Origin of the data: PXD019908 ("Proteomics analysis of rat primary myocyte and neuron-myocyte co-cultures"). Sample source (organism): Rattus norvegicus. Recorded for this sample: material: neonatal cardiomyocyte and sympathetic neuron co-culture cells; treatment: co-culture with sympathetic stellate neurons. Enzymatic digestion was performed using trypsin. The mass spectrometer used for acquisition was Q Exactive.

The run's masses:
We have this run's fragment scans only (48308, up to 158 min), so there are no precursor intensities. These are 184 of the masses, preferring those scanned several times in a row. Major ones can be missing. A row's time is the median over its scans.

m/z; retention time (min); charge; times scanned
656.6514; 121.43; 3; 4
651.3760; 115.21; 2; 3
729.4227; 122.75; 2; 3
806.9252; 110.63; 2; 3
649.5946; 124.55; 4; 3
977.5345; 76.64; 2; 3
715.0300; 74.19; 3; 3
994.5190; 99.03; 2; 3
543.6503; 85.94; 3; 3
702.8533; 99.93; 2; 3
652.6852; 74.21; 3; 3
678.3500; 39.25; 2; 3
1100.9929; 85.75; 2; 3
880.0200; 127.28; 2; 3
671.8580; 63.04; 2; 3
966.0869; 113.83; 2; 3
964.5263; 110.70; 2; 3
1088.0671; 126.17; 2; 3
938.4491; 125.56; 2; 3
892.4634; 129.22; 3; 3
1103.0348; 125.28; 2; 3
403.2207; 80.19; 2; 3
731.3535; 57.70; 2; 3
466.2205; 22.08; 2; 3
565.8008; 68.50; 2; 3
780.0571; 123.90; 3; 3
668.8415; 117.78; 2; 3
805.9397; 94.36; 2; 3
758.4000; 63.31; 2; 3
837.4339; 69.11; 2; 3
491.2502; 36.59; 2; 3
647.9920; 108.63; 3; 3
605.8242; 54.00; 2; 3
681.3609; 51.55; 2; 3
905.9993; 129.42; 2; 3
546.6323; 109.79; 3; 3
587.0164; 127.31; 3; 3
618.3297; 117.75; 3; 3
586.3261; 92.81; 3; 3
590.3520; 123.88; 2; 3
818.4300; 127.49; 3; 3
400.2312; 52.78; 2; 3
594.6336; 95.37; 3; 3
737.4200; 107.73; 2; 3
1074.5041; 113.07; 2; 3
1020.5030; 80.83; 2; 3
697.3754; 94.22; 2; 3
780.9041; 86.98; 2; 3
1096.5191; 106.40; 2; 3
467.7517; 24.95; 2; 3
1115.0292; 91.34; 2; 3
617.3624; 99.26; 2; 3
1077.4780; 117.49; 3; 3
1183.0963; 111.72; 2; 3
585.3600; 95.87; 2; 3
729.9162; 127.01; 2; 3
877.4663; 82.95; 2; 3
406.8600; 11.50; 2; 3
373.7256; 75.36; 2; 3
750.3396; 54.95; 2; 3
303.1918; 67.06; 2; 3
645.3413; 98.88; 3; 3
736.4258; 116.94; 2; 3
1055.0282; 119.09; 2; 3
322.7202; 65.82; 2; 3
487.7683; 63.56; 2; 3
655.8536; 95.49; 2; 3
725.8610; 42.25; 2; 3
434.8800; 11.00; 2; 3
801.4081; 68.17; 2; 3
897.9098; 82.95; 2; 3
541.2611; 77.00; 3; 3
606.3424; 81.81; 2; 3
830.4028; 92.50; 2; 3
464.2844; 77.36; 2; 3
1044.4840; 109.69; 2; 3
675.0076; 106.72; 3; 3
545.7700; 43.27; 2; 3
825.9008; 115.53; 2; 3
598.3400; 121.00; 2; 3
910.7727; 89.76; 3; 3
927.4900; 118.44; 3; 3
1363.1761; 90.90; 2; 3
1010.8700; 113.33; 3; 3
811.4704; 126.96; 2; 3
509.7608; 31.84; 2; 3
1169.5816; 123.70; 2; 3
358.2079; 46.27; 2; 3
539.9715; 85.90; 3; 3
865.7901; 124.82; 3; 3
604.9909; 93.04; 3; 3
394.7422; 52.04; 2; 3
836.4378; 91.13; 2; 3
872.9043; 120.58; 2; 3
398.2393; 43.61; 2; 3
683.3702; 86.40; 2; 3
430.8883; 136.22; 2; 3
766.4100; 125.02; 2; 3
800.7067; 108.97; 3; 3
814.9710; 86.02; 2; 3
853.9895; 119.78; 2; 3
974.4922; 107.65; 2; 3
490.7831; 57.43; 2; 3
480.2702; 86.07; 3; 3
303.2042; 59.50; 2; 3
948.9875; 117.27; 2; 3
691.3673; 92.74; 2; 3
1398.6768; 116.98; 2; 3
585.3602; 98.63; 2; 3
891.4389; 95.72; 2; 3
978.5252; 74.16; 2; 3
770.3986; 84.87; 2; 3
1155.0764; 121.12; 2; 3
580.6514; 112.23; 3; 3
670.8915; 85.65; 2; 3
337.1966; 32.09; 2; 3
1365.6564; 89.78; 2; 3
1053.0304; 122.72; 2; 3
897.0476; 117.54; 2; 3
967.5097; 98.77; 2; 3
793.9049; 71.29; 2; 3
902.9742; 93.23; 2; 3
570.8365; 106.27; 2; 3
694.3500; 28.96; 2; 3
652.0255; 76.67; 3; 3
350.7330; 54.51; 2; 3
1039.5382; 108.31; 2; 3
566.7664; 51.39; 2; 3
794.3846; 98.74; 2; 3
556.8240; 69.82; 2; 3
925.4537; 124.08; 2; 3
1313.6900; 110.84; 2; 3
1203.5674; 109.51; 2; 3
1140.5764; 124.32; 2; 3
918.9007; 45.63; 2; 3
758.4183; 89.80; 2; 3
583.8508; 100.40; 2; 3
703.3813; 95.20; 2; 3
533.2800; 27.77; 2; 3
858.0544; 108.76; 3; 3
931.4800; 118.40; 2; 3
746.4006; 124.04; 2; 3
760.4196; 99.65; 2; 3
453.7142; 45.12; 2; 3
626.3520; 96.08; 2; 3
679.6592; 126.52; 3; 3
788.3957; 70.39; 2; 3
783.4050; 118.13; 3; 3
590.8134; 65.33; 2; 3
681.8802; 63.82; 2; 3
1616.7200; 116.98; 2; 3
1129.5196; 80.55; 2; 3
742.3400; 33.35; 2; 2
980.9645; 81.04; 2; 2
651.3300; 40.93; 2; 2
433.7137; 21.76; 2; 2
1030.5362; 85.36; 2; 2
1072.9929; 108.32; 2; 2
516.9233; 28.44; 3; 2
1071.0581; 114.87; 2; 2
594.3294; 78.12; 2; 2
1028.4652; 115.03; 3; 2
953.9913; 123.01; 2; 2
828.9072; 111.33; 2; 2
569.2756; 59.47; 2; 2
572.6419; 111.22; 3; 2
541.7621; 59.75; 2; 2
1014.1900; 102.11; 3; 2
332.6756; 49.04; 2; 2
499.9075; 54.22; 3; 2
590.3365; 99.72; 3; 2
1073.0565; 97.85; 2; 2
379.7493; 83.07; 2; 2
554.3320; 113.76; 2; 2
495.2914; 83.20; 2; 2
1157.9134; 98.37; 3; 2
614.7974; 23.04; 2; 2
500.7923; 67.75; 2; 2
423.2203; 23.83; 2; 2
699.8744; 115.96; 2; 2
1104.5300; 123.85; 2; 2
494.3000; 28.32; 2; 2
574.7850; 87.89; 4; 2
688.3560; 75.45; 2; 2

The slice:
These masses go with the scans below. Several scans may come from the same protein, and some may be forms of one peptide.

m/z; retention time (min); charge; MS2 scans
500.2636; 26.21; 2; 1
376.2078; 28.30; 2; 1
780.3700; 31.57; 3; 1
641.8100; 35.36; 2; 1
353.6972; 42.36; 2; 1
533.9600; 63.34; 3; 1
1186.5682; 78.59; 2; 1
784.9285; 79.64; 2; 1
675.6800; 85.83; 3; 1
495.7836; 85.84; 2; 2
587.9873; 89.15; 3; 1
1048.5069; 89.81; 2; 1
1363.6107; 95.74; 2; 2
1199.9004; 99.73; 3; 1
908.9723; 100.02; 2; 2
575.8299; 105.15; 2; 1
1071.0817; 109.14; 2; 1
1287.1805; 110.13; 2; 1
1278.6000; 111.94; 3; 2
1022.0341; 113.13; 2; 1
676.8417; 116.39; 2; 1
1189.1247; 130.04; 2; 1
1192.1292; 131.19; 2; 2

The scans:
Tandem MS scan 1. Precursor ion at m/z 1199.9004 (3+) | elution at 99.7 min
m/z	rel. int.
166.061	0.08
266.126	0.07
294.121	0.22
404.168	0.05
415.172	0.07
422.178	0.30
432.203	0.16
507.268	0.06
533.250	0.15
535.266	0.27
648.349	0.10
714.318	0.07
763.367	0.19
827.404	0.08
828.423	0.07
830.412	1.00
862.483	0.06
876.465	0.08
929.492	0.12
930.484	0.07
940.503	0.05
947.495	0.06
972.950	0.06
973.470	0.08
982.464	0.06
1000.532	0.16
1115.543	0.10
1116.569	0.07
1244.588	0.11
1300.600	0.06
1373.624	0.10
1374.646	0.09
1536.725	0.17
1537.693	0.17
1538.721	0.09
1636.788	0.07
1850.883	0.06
Peak annotations:
ion	m/z
y3 +PC[Carbamidomethyl]R	432.203
y4 +T	533.250
y7 +PSI	830.412
y8 +V	929.492
y9 +A	1000.532
y10 +D	1115.543
y11 +E	1244.588
y12 +E	1373.624
y13 +Y	1536.725
y16 +SQV	1850.883
b1 +[Formyl]-H	166.061
b2 +Q	294.121
b3 +Q	422.178
b4 +L	535.266
b5 +L	648.349
b6 +D	763.367
b7 +L	876.465
b8 +A	947.495
y3-NH3	415.172
b3-H2O	404.168
b8-NH3	930.484
b17-H2O^2	972.950
b17-NH3^2	973.470
a2	266.126
a4	507.268
Candidates:
- [Formyl]-HQQLLDLAQDHFSSVSQVYEEDAVPSITPC[Carbamidomethyl]R, probable, 90%
From: Cytochrome b-c1 complex subunit 1, mitochondrial (Uqcrc1, Q68FY0)

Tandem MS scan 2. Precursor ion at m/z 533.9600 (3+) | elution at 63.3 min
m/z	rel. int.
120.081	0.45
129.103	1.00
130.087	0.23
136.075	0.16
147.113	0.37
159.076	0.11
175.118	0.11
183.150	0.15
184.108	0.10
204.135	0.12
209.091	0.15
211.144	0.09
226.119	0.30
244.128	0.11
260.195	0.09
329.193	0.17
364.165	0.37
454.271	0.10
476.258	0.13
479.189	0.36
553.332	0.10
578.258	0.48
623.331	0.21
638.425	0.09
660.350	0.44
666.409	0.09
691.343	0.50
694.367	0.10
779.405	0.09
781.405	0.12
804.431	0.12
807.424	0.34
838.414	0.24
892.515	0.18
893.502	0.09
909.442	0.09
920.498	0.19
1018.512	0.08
Peak annotations:
ion	m/z
y1 +K	147.113
y2 +G	204.135
y3 +C[Carbamidomethyl]	364.165
y4 +D	479.189
y5 +V	578.258
y6 +I	691.343
y7 +I	804.431
y9 +DV	1018.512
b2 +DK	244.128
b4 +PL	454.271
y1-H2O	129.103
y1-NH3	130.087
b2-H2O	226.119
b8-NH3	892.515
PL-CO internal	183.150
PL internal	211.144
PLKDV internal	553.332
Candidates:
- DKPLKDVIIVDC[Carbamidomethyl]GK, probable, 90%
From: Peptidyl-prolyl cis-trans isomerase B (Ppib, P24368)

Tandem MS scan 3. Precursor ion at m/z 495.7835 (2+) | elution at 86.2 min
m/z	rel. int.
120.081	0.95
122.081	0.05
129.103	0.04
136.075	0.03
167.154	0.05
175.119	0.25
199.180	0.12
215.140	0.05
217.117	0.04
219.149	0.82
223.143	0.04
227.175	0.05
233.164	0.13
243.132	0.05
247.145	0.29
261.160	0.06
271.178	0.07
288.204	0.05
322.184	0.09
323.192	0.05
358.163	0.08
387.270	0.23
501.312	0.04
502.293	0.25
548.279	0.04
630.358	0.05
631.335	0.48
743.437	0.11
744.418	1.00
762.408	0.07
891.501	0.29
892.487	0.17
Peak annotations: none
Candidates: no reliable match

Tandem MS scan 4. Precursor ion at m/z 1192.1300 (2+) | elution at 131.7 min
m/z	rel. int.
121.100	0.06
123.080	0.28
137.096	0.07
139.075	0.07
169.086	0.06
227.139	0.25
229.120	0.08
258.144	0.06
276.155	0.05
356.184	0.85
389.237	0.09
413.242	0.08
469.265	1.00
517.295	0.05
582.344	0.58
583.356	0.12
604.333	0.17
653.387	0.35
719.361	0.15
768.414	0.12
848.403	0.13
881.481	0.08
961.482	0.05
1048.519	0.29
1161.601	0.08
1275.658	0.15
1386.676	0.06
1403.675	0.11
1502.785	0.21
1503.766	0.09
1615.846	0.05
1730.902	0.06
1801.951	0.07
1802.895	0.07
Peak annotations:
ion	m/z
y2 +EK	276.155
y3 +I	389.237
y4 +Q	517.295
y5 +S	604.333
y6 +D	719.361
y7 +E	848.403
y8 +L	961.482
y9 +S	1048.519
y10 +I	1161.601
y11 +N	1275.658
y12 +Q	1403.675
y13 +V	1502.785
y14 +I	1615.846
y15 +D	1730.902
y16 +A	1801.951
b2 +[Formyl]-VV	227.139
b3 +E	356.184
b4 +L	469.265
b5 +L	582.344
b6 +A	653.387
b7 +D	768.414
b8 +I	881.481
y2-H2O	258.144
y12-NH3	1386.676
VE internal	229.120
LLAD internal	413.242
Candidates:
- [Formyl]-VVELLADIVQNISLEDSQIEK, probable, 90%
From: Cytochrome b-c1 complex subunit 1, mitochondrial (Uqcrc1, Q68FY0)

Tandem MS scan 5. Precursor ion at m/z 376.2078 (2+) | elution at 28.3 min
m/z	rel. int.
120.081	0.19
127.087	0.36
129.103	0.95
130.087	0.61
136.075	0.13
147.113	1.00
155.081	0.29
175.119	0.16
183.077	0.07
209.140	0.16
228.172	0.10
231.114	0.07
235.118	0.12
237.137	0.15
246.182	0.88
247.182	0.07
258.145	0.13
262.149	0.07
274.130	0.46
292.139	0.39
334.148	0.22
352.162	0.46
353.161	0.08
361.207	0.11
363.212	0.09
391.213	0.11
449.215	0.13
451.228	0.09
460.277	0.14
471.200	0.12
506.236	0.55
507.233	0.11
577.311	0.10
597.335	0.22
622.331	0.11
Peak annotations:
ion	m/z
y1 +K	147.113
y2 +V	246.182
y3 +D	361.207
y4 +V	460.277
y5 +H	597.335
b2 +GP	155.081
b3 +H	292.139
b4 +V	391.213
b5 +D	506.236
y1-H2O	129.103
y1-NH3	130.087
y2-H2O	228.172
b3-H2O	274.130
a2	127.087
a4	363.212
HV-CO internal	209.140
PH internal	235.118
HV internal	237.137
HVD internal	352.162
PHVD internal	449.215
HVDV internal	451.228
Candidates:
- GPHVDVK, secure, 99%
From: AHNAK nucleoprotein 2 (Ahnak2, A0A8I6AAE1)

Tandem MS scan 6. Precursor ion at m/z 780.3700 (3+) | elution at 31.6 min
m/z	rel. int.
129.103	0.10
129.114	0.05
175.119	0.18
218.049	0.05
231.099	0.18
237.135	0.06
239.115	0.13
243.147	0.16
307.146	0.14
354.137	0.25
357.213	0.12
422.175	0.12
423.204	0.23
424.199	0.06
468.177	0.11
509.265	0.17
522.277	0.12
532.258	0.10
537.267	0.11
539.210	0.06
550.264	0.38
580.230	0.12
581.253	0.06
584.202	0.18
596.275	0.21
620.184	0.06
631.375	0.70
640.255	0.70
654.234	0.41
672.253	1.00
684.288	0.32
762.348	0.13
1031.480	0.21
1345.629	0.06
Peak annotations: none
Candidates: unidentified

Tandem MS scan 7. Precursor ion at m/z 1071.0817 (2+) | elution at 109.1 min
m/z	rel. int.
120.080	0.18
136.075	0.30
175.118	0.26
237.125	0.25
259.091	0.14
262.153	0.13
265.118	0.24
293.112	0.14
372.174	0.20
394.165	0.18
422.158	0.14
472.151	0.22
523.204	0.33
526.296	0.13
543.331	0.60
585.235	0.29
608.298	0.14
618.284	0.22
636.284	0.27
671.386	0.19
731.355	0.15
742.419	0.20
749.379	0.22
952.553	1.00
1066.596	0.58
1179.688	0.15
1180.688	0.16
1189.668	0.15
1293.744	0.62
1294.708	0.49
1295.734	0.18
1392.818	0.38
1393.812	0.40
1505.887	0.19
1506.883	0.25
Peak annotations:
ion	m/z
y1 +R	175.118
y2 +S	262.153
y5 +PLA	543.331
y6 +Q	671.386
y7 +A	742.419
y9 +PI	952.553
y10 +N	1066.596
y11 +L	1179.688
y12 +N	1293.744
y13 +V	1392.818
y14 +L	1505.887
b2 +TY	265.118
b3 +E	394.165
b4 +E	523.204
b5 +L	636.284
b6 +L	749.379
y5-NH3	526.296
b5-H2O	618.284
b6-H2O	731.355
a2	237.125
a5	608.298
EE internal	259.091
YE internal	293.112
YEE internal	422.158
immonium Y	136.075
y11 13C	1180.688
y13 13C	1393.812
y14 13C	1506.883
Candidates:
- TYEELLVNLNPIAQPLASR, secure, 99%
From: H/ACA ribonucleoprotein complex subunit 2 (Nhp2, A6HE60)

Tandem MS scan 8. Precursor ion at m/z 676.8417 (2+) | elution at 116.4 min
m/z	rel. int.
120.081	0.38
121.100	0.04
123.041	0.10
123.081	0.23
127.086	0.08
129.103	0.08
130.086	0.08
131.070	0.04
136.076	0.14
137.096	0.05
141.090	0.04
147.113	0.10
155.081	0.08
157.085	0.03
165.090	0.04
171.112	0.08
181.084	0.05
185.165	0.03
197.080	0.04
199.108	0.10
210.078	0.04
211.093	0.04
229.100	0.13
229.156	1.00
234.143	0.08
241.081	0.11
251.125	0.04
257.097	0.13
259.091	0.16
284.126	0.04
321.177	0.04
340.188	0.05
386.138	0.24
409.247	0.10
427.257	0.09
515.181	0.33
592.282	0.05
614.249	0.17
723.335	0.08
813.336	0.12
Peak annotations:
ion	m/z
y2 +PL	229.156
y4 +PT	427.257
b2 +C[Pyro-carbamidomethyl]L	257.097
b3 +E	386.138
b4 +E	515.181
b5 +V	614.249
b7 +QA	813.336
y4-H2O	409.247
a2	229.100
PT-CO internal	171.112
PT internal	199.108
EE-H2O internal	241.081
EE internal	259.091
Candidates:
- C[Pyro-carbamidomethyl]LEEVQALPTPL, favoured, 75%
- something unlisted, outside chance, 25%
From: H/ACA ribonucleoprotein complex subunit 2 (Nhp2, A6HE60), if the peptide is right

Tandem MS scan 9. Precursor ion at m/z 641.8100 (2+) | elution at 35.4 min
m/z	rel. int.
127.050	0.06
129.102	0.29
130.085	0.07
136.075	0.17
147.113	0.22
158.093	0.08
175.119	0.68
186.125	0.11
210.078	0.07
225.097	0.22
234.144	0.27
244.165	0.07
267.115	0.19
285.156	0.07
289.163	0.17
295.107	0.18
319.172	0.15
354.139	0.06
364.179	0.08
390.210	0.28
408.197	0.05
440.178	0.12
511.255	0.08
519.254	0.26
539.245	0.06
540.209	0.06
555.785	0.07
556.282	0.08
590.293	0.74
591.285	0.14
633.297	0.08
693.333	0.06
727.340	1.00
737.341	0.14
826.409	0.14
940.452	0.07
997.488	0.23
Peak annotations:
ion	m/z
y1 +R	175.119
y3 +SG	319.172
y4 +A	390.210
y5 +E	519.254
y6 +A	590.293
y7 +H	727.340
y7^2	364.179
y8 +V	826.409
y9 +N	940.452
y10 +G	997.488
y11^2 +L	555.785
b6	556.282
b7 +H	693.333
y1-NH3	158.093
b5-NH3	440.178
b6-NH3	539.245
parent-NH3^2	633.297
LGN internal	285.156
GNVH internal	408.197
Candidates:
- GDLGNVHAEASGR, secure, 99%
From: Copper chaperone for superoxide dismutase (Ccs, Q9JK72)

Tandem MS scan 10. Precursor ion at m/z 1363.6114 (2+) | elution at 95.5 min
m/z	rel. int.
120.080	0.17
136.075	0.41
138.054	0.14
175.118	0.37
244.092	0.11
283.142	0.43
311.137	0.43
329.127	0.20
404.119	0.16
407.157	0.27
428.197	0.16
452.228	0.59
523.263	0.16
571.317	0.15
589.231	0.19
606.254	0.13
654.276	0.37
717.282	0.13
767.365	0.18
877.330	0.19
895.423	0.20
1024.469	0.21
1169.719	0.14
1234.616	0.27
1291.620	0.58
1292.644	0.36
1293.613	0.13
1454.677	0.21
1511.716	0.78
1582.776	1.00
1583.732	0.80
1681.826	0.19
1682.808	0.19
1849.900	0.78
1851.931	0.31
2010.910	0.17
Peak annotations:
ion	m/z
y1 +R	175.118
y3 +YN	452.228
y5 +SD	654.276
y6 +L	767.365
y7 +Q	895.423
y8 +E	1024.469
y10 +PI	1234.616
y11 +G	1291.620
y12 +Y	1454.677
y13 +G	1511.716
y14 +A	1582.776
y15 +V	1681.826
y17 +PA	1849.900
b2 +YF	311.137
b4 +YD	589.231
b5 +Q	717.282
b6 +C[Carbamidomethyl]	877.330
a2	283.142
DQ internal	244.092
C[Carbamidomethyl]PA internal	329.127
DQC[Carbamidomethyl] internal	404.119
YDQ internal	407.157
C[Carbamidomethyl]PAV internal	428.197
immonium F	120.080
immonium Y	136.075
Candidates:
- YFYDQC[Carbamidomethyl]PAVAGYGPIEQLSDYNR, secure, 99%
From: Cytochrome b-c1 complex subunit 1, mitochondrial (Uqcrc1, Q68FY0)

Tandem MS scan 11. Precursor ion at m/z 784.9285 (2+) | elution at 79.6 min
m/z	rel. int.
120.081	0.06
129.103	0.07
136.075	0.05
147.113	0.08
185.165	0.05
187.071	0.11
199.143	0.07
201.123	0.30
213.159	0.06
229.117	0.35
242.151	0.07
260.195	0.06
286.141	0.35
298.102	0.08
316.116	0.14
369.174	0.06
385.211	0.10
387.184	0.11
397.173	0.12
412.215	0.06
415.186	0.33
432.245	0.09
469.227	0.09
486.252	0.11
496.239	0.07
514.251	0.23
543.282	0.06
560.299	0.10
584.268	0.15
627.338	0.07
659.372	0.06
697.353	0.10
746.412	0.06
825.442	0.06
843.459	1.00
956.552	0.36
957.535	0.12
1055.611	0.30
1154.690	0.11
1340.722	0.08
Peak annotations:
ion	m/z
y1 +K	147.113
y2 +L	260.195
y4 +GD	432.245
y5 +Q	560.299
y6 +V	659.372
y7 +S	746.412
y8 +P	843.459
y9 +L	956.552
y10 +V	1055.611
y11 +V	1154.690
y13 +GE	1340.722
b2 +VE	229.117
b3 +G	286.141
b4 +E	415.186
b5 +V	514.251
y1-H2O	129.103
y5-NH3	543.282
y8-H2O	825.442
b4-H2O	397.173
b5-H2O	496.239
a2	201.123
VL-CO internal	185.165
EG internal	187.071
VV internal	199.143
VL internal	213.159
EGE-H2O internal	298.102
EGE internal	316.116
GEVV internal	385.211
PSVQGD internal	584.268
Candidates:
- VEGEVVLPSVQGDLK, secure, 99%
From: AHNAK nucleoprotein 2 (Ahnak2, A0A8I6AAE1)

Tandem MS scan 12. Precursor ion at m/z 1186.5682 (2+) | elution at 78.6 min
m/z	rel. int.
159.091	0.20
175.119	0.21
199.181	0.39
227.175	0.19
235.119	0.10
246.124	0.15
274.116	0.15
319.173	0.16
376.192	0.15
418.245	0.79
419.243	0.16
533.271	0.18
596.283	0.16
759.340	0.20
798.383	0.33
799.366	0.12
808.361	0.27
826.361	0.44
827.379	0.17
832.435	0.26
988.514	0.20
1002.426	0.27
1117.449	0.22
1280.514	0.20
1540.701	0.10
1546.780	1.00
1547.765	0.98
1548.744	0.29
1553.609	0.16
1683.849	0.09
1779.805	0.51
Peak annotations:
ion	m/z
y1 +R	175.119
y3 +GS	319.173
y4 +V	418.245
y5 +D	533.271
y7 +WI	832.435
y9 +GV	988.514
y14	1546.780
y15 +H	1683.849
b8	826.361
b15	1540.701
b8-H2O	808.361
HP internal	235.119
immonium W	159.091
Candidates:
- VASEQSSHPTC[Carbamidomethyl]TVGVWIDVGSR, probable, 90%
From: Cytochrome b-c1 complex subunit 1, mitochondrial (Uqcrc1, Q68FY0)

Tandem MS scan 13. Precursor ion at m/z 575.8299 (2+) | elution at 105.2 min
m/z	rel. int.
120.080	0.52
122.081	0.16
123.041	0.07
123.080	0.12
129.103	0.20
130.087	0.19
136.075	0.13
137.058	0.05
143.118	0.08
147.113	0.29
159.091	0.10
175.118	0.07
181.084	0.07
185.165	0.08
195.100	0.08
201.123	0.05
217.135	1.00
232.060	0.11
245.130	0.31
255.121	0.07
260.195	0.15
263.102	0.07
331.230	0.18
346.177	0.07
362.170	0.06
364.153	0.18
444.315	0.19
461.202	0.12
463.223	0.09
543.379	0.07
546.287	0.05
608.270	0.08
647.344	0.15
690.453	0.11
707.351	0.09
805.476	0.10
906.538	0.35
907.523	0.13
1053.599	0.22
Peak annotations:
ion	m/z
y1 +K	147.113
y2 +L	260.195
y3 +A	331.230
y4 +L	444.315
y5 +V	543.379
y6 +F	690.453
y7 +D	805.476
y8 +T	906.538
y9 +F	1053.599
b2 +PF	245.130
b3 +T	346.177
b4 +D	461.202
b5 +F	608.270
b6 +V	707.351
y1-H2O	129.103
y1-NH3	130.087
a2	217.135
DF internal	263.102
DFV internal	362.170
immonium F	120.080
Candidates:
- PFTDFVLALK, secure, 99%
From: Mitochondrial chaperone BCS1 (Bcs1l, A6JVV4)

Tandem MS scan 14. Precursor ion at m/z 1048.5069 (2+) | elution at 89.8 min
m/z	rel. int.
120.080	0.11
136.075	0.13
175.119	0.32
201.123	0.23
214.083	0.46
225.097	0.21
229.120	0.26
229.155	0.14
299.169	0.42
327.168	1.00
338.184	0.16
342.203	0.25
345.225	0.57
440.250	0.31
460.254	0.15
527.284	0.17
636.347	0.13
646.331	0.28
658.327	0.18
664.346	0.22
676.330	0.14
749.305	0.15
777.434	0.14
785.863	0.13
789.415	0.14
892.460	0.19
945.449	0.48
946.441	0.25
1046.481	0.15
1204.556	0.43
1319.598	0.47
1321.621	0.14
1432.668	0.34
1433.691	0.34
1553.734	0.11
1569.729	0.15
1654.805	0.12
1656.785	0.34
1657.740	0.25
Peak annotations:
ion	m/z
y1 +R	175.119
y3 +IG	345.225
y4 +D	460.254
y8	945.449
y9 +T	1046.481
y11 +GT	1204.556
y12 +D	1319.598
y13 +L	1432.668
y14 +H	1569.729
y15 +S	1656.785
b2 +[Formyl]-NA	214.083
b3 +L	327.168
b4 +I	440.250
b5 +S	527.284
b6 +H	664.346
b7 +L	777.434
b8 +D	892.460
b6-H2O	646.331
a3	299.169
a6	636.347
IS internal	201.123
SH internal	225.097
LD internal	229.120
ISH internal	338.184
Candidates:
- [Formyl]-NALISHLDGTTPVC[Carbamidomethyl]EDIGR, probable, 90%
From: Cytochrome b-c1 complex subunit 1, mitochondrial (Uqcrc1, Q68FY0)

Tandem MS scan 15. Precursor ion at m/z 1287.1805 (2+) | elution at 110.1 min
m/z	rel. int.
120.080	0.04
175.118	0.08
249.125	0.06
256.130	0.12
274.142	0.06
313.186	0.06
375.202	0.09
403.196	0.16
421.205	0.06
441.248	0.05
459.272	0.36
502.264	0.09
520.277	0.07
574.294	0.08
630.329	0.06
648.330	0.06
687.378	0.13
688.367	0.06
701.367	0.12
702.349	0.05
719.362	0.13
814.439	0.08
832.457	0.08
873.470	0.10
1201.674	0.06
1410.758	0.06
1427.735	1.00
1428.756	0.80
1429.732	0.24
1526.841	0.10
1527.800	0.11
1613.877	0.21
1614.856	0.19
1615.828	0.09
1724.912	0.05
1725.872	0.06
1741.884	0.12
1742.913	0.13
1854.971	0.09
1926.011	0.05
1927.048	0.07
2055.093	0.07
Peak annotations:
ion	m/z
y1 +R	175.118
y4 +NGL	459.272
y5 +D	574.294
y6 +L	687.378
y8 +SV	873.470
y11 +TQV	1201.674
y13 +PE	1427.735
y14 +V	1526.841
y15 +S	1613.877
y16 +Q	1741.884
y17 +L	1854.971
y18 +A	1926.011
b3 +TAT	274.142
b4 +F	421.205
b5 +V	520.277
b6 +Q	648.330
b7 +A	719.362
b8 +L	832.457
y16-NH3	1724.912
b3-H2O	256.130
b4-H2O	403.196
b5-H2O	502.264
b6-H2O	630.329
b7-H2O	701.367
b7-NH3	702.349
b8-H2O	814.439
TF internal	249.125
QAL internal	313.186
FVQ internal	375.202
QALQ internal	441.248
immonium F	120.080
Candidates:
- TATFVQALQSVPETQVSVLDNGLR, secure, 99%
From: Cytochrome b-c1 complex subunit 1, mitochondrial (Uqcrc1, Q68FY0)

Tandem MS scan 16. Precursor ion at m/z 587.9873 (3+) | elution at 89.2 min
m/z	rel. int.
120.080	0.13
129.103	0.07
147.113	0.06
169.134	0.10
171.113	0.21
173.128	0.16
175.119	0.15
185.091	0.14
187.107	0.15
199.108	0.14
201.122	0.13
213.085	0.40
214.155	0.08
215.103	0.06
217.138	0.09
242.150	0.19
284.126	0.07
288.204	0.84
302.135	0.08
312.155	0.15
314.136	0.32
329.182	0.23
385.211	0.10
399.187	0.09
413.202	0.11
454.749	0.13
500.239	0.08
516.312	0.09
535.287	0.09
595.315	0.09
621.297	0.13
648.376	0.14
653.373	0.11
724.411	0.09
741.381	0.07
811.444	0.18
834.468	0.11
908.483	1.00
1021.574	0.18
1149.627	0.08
Peak annotations:
ion	m/z
y1 +R	175.119
y2 +L	288.204
y4 +LD	516.312
y5 +H	653.373
y6 +A	724.411
y7 +S	811.444
y8 +P	908.483
y8^2	454.749
y9 +L	1021.574
y10 +Q	1149.627
b2 +TP	199.108
b3 +D	314.136
b4 +V	413.202
b5 +S	500.239
b7 +IQ	741.381
b6-H2O	595.315
a2	171.113
a4	385.211
SI-CO internal	173.128
PS internal	185.091
VS internal	187.107
SI internal	201.122
PD internal	213.085
IQ-CO internal	214.155
DV internal	215.103
IQ internal	242.150
DVS-H2O internal	284.126
DVS internal	302.135
PDV internal	312.155
SIQ internal	329.182
PDVS internal	399.187
PSAHLD internal	621.297
Candidates:
- TPDVSIQLPSAHLDLR, secure, 99%
From: AHNAK nucleoprotein 2 (Ahnak2, A0A8I6AAE1)

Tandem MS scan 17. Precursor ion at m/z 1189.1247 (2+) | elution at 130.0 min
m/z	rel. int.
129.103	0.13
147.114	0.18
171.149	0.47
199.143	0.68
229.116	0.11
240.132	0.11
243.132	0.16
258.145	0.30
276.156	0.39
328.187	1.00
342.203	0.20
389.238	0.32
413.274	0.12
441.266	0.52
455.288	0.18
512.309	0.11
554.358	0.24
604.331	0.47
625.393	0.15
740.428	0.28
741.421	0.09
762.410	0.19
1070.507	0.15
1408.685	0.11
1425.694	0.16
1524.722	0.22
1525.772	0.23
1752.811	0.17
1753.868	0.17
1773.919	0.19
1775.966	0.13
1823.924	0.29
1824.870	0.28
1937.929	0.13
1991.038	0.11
Relative to scan 4, the neutral mass is about 6.01 Da lighter. The peaks in common include that scan's y2, y3 and y5.
Peak annotations:
ion	m/z
y1 +K	147.114
y2 +E	276.156
y3 +I	389.238
y5 +SQ	604.331
y9	1070.507
y12 +QNI	1425.694
y13 +V	1524.722
y16 +ADI	1823.924
b2 +VV	199.143
b3 +E	328.187
b4 +L	441.266
b5 +L	554.358
b6 +A	625.393
b7 +D	740.428
b16	1773.919
y1-H2O	129.103
y2-H2O	258.145
a2	171.149
a4	413.274
EL internal	243.132
VEL internal	342.203
VELL internal	455.288
Candidates:
- VVELLADIVQNISLEDSQIEK plus a sodium ion in place of a proton (+21.982 Da), site not determined, probable, 90%
From: Cytochrome b-c1 complex subunit 1, mitochondrial (Uqcrc1, Q68FY0)

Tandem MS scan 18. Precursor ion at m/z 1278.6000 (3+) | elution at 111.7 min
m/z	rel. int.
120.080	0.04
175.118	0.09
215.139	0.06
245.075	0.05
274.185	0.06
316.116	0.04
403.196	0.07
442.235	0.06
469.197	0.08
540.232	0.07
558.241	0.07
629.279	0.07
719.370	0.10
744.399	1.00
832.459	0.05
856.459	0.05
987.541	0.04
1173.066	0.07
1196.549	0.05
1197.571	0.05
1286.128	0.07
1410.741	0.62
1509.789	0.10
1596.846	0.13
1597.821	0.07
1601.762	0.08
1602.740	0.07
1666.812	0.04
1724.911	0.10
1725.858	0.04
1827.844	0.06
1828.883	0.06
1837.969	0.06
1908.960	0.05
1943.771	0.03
Peak annotations: none
Candidates: no peptide assigned

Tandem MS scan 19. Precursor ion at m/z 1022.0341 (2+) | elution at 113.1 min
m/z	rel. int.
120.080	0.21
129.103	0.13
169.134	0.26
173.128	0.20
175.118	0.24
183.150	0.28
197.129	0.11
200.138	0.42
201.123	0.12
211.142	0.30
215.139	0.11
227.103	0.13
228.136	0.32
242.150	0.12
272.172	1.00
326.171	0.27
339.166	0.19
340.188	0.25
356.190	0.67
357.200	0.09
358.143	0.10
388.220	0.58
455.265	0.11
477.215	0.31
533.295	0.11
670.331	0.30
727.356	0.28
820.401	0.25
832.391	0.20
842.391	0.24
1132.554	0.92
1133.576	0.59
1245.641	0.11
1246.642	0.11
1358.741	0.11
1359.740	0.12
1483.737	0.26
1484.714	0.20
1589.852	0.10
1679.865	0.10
Peak annotations:
ion	m/z
y5	533.295
y10	1132.554
y11 +L	1245.641
y12 +L	1358.741
b2 +NL	228.136
b3 +Q	356.190
b4 +V	455.265
y1-H2O	129.103
b3-NH3	339.166
a2	200.138
PME internal	358.143
y11 13C	1246.642
y12 13C	1359.740
Candidates:
- NLQVTELLPMEIESGLEK, probable, 90%
From: Complex I assembly factor TIMMDC1, mitochondrial (Timmdc1, Q6AY94)

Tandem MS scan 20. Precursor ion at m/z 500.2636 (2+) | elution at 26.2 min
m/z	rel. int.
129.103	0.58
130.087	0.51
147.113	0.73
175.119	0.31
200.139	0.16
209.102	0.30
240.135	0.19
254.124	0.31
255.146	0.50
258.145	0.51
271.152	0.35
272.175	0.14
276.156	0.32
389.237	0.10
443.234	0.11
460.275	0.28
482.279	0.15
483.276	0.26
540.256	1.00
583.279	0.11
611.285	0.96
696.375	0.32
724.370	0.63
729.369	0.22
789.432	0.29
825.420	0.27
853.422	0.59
Peak annotations:
ion	m/z
y1 +K	147.113
y2 +E	276.156
y3 +L	389.237
y4 +A	460.275
y7 +PGN[Deamidated]	729.369
b2 +NR	271.152
b5 +PGN[Deamidated]	540.256
b6 +A	611.285
b7 +L	724.370
b8 +E	853.422
y1-H2O	129.103
y1-NH3	130.087
y2-H2O	258.145
b2-NH3	254.124
a7	696.375
a8	825.420
Candidates:
- NRPGN[Deamidated]ALEK, secure, 99%
From: Cytochrome b-c1 complex subunit 1, mitochondrial (Uqcrc1, Q68FY0)

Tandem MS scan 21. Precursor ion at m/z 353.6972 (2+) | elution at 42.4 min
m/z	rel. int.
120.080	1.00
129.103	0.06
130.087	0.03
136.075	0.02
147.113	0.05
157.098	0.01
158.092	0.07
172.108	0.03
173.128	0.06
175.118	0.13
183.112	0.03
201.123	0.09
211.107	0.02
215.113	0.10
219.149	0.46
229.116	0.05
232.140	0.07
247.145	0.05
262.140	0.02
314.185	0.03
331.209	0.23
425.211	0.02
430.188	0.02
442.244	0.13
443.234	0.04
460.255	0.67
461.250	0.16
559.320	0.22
Peak annotations: none
Candidates: unidentified

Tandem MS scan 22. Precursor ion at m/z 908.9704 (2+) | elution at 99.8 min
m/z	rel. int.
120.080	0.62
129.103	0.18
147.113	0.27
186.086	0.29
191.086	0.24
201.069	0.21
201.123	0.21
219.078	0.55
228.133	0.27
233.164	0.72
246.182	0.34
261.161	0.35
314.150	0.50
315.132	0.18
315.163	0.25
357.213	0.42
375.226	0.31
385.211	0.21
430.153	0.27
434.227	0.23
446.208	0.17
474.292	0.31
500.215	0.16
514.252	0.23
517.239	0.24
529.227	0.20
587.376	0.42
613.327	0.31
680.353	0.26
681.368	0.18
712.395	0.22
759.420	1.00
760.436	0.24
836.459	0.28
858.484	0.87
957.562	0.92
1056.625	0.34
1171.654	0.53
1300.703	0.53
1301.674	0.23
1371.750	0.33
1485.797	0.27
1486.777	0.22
Peak annotations:
ion	m/z
y1 +K	147.113
y2 +V	246.182
y3 +E	375.226
y4 +V	474.292
y5 +L	587.376
y7 +GD	759.420
y8 +V	858.484
y9 +V	957.562
y10 +V	1056.625
y11 +D	1171.654
y12 +E	1300.703
y13 +A	1371.750
y14 +N	1485.797
b2 +MS	219.078
b4 +IN	446.208
b5 +A	517.239
y1-H2O	129.103
y3-H2O	357.213
b2-H2O	201.069
b3-H2O	314.150
b5-NH3	500.215
a2	191.086
NA internal	186.086
SI internal	201.123
IN internal	228.133
NAE internal	315.132
VGDL internal	385.211
Candidates:
- MSINAEDVVVGDLVEVK, secure, 99%
From: Sodium/potassium-transporting ATPase subunit alpha-1 (Atp1a1, P06685)

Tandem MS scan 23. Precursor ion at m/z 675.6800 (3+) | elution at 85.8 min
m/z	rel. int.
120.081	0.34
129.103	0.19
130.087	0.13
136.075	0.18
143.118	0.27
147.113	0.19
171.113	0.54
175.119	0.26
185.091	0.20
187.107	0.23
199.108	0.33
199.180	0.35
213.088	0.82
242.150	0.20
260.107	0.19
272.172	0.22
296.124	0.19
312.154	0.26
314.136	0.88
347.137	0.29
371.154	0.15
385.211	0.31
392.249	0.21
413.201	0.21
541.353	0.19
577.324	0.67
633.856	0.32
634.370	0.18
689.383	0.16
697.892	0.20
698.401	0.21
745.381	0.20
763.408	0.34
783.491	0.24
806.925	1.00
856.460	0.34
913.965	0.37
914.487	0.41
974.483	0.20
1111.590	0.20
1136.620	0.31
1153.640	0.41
Peak annotations:
ion	m/z
y1 +R	175.119
y2 +P	272.172
y4 +LR	541.353
y6 +LE	783.491
y6^2	392.249
y10	1153.640
y10^2	577.324
y11^2 +L	633.856
y12^2 +Q	697.892
y13^2 +M	763.408
y14^2 +S	806.925
y15^2 +V	856.460
y16^2 +D	913.965
b2 +TP	199.108
b3 +D	314.136
b4 +V	413.201
y10-NH3	1136.620
y12-NH3^2	689.383
b3-H2O	296.124
a2	171.113
PS internal	185.091
VS internal	187.107
PD internal	213.088
QL internal	242.150
MQ internal	260.107
PDV internal	312.154
SMQ internal	347.137
PSAD internal	371.154
Candidates:
- TPDVSMQLPSADLELRPR, probable, 90%
From: AHNAK nucleoprotein 2 (Ahnak2, A0A8I6AAE1)

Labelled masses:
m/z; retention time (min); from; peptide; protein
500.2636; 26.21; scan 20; NRPGN[Deamidated]ALEK; Uqcrc1
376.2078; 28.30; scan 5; GPHVDVK; Ahnak2
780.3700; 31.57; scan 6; unknown; -
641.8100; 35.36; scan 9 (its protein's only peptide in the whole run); GDLGNVHAEASGR; Ccs (rests on one peptide)
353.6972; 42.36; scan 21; unknown; -
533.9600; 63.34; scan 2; DKPLKDVIIVDC[Carbamidomethyl]GK; Ppib
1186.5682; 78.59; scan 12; VASEQSSHPTC[Carbamidomethyl]TVGVWIDVGSR; Uqcrc1
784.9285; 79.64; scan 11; VEGEVVLPSVQGDLK; Ahnak2
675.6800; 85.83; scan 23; TPDVSMQLPSADLELRPR; Ahnak2
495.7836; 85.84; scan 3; unknown; -
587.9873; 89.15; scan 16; TPDVSIQLPSAHLDLR; Ahnak2
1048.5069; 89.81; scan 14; [Formyl]-NALISHLDGTTPVC[Carbamidomethyl]EDIGR; Uqcrc1
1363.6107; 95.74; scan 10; YFYDQC[Carbamidomethyl]PAVAGYGPIEQLSDYNR; Uqcrc1
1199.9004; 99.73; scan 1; [Formyl]-HQQLLDLAQDHFSSVSQVYEEDAVPSITPC[Carbamidomethyl]R; Uqcrc1
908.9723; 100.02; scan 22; MSINAEDVVVGDLVEVK; Atp1a1
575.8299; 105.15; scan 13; PFTDFVLALK; Bcs1l
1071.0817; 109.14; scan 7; TYEELLVNLNPIAQPLASR; Nhp2
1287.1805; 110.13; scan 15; TATFVQALQSVPETQVSVLDNGLR; Uqcrc1
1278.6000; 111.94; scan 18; unknown; -
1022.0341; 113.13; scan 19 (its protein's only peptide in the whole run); NLQVTELLPMEIESGLEK; Timmdc1 (rests on one peptide)
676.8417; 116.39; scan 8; C[Pyro-carbamidomethyl]LEEVQALPTPL (uncertain); Nhp2, if the peptide is right
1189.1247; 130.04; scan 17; VVELLADIVQNISLEDSQIEK and a sodium ion in place of a proton (+21.982 Da), position not fixed by the fragments; Uqcrc1
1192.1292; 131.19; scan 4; [Formyl]-VVELLADIVQNISLEDSQIEK; Uqcrc1

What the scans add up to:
- Scans 1, 4, 10, 12, 14, 15, 17 and 20: 7 peptides of Cytochrome b-c1 complex subunit 1, mitochondrial (Uqcrc1, Q68FY0). These scans cover residues 35-80, 103-111, 143-163, 239-269, 397-415 and 448-470 of its 480 residues.
- Scans 5, 11, 16 and 23: 4 peptides of AHNAK nucleoprotein 2 (Ahnak2, A0A8I6AAE1). These scans cover residues 107-122, 432-464 and 511-517 of its 7434 residues.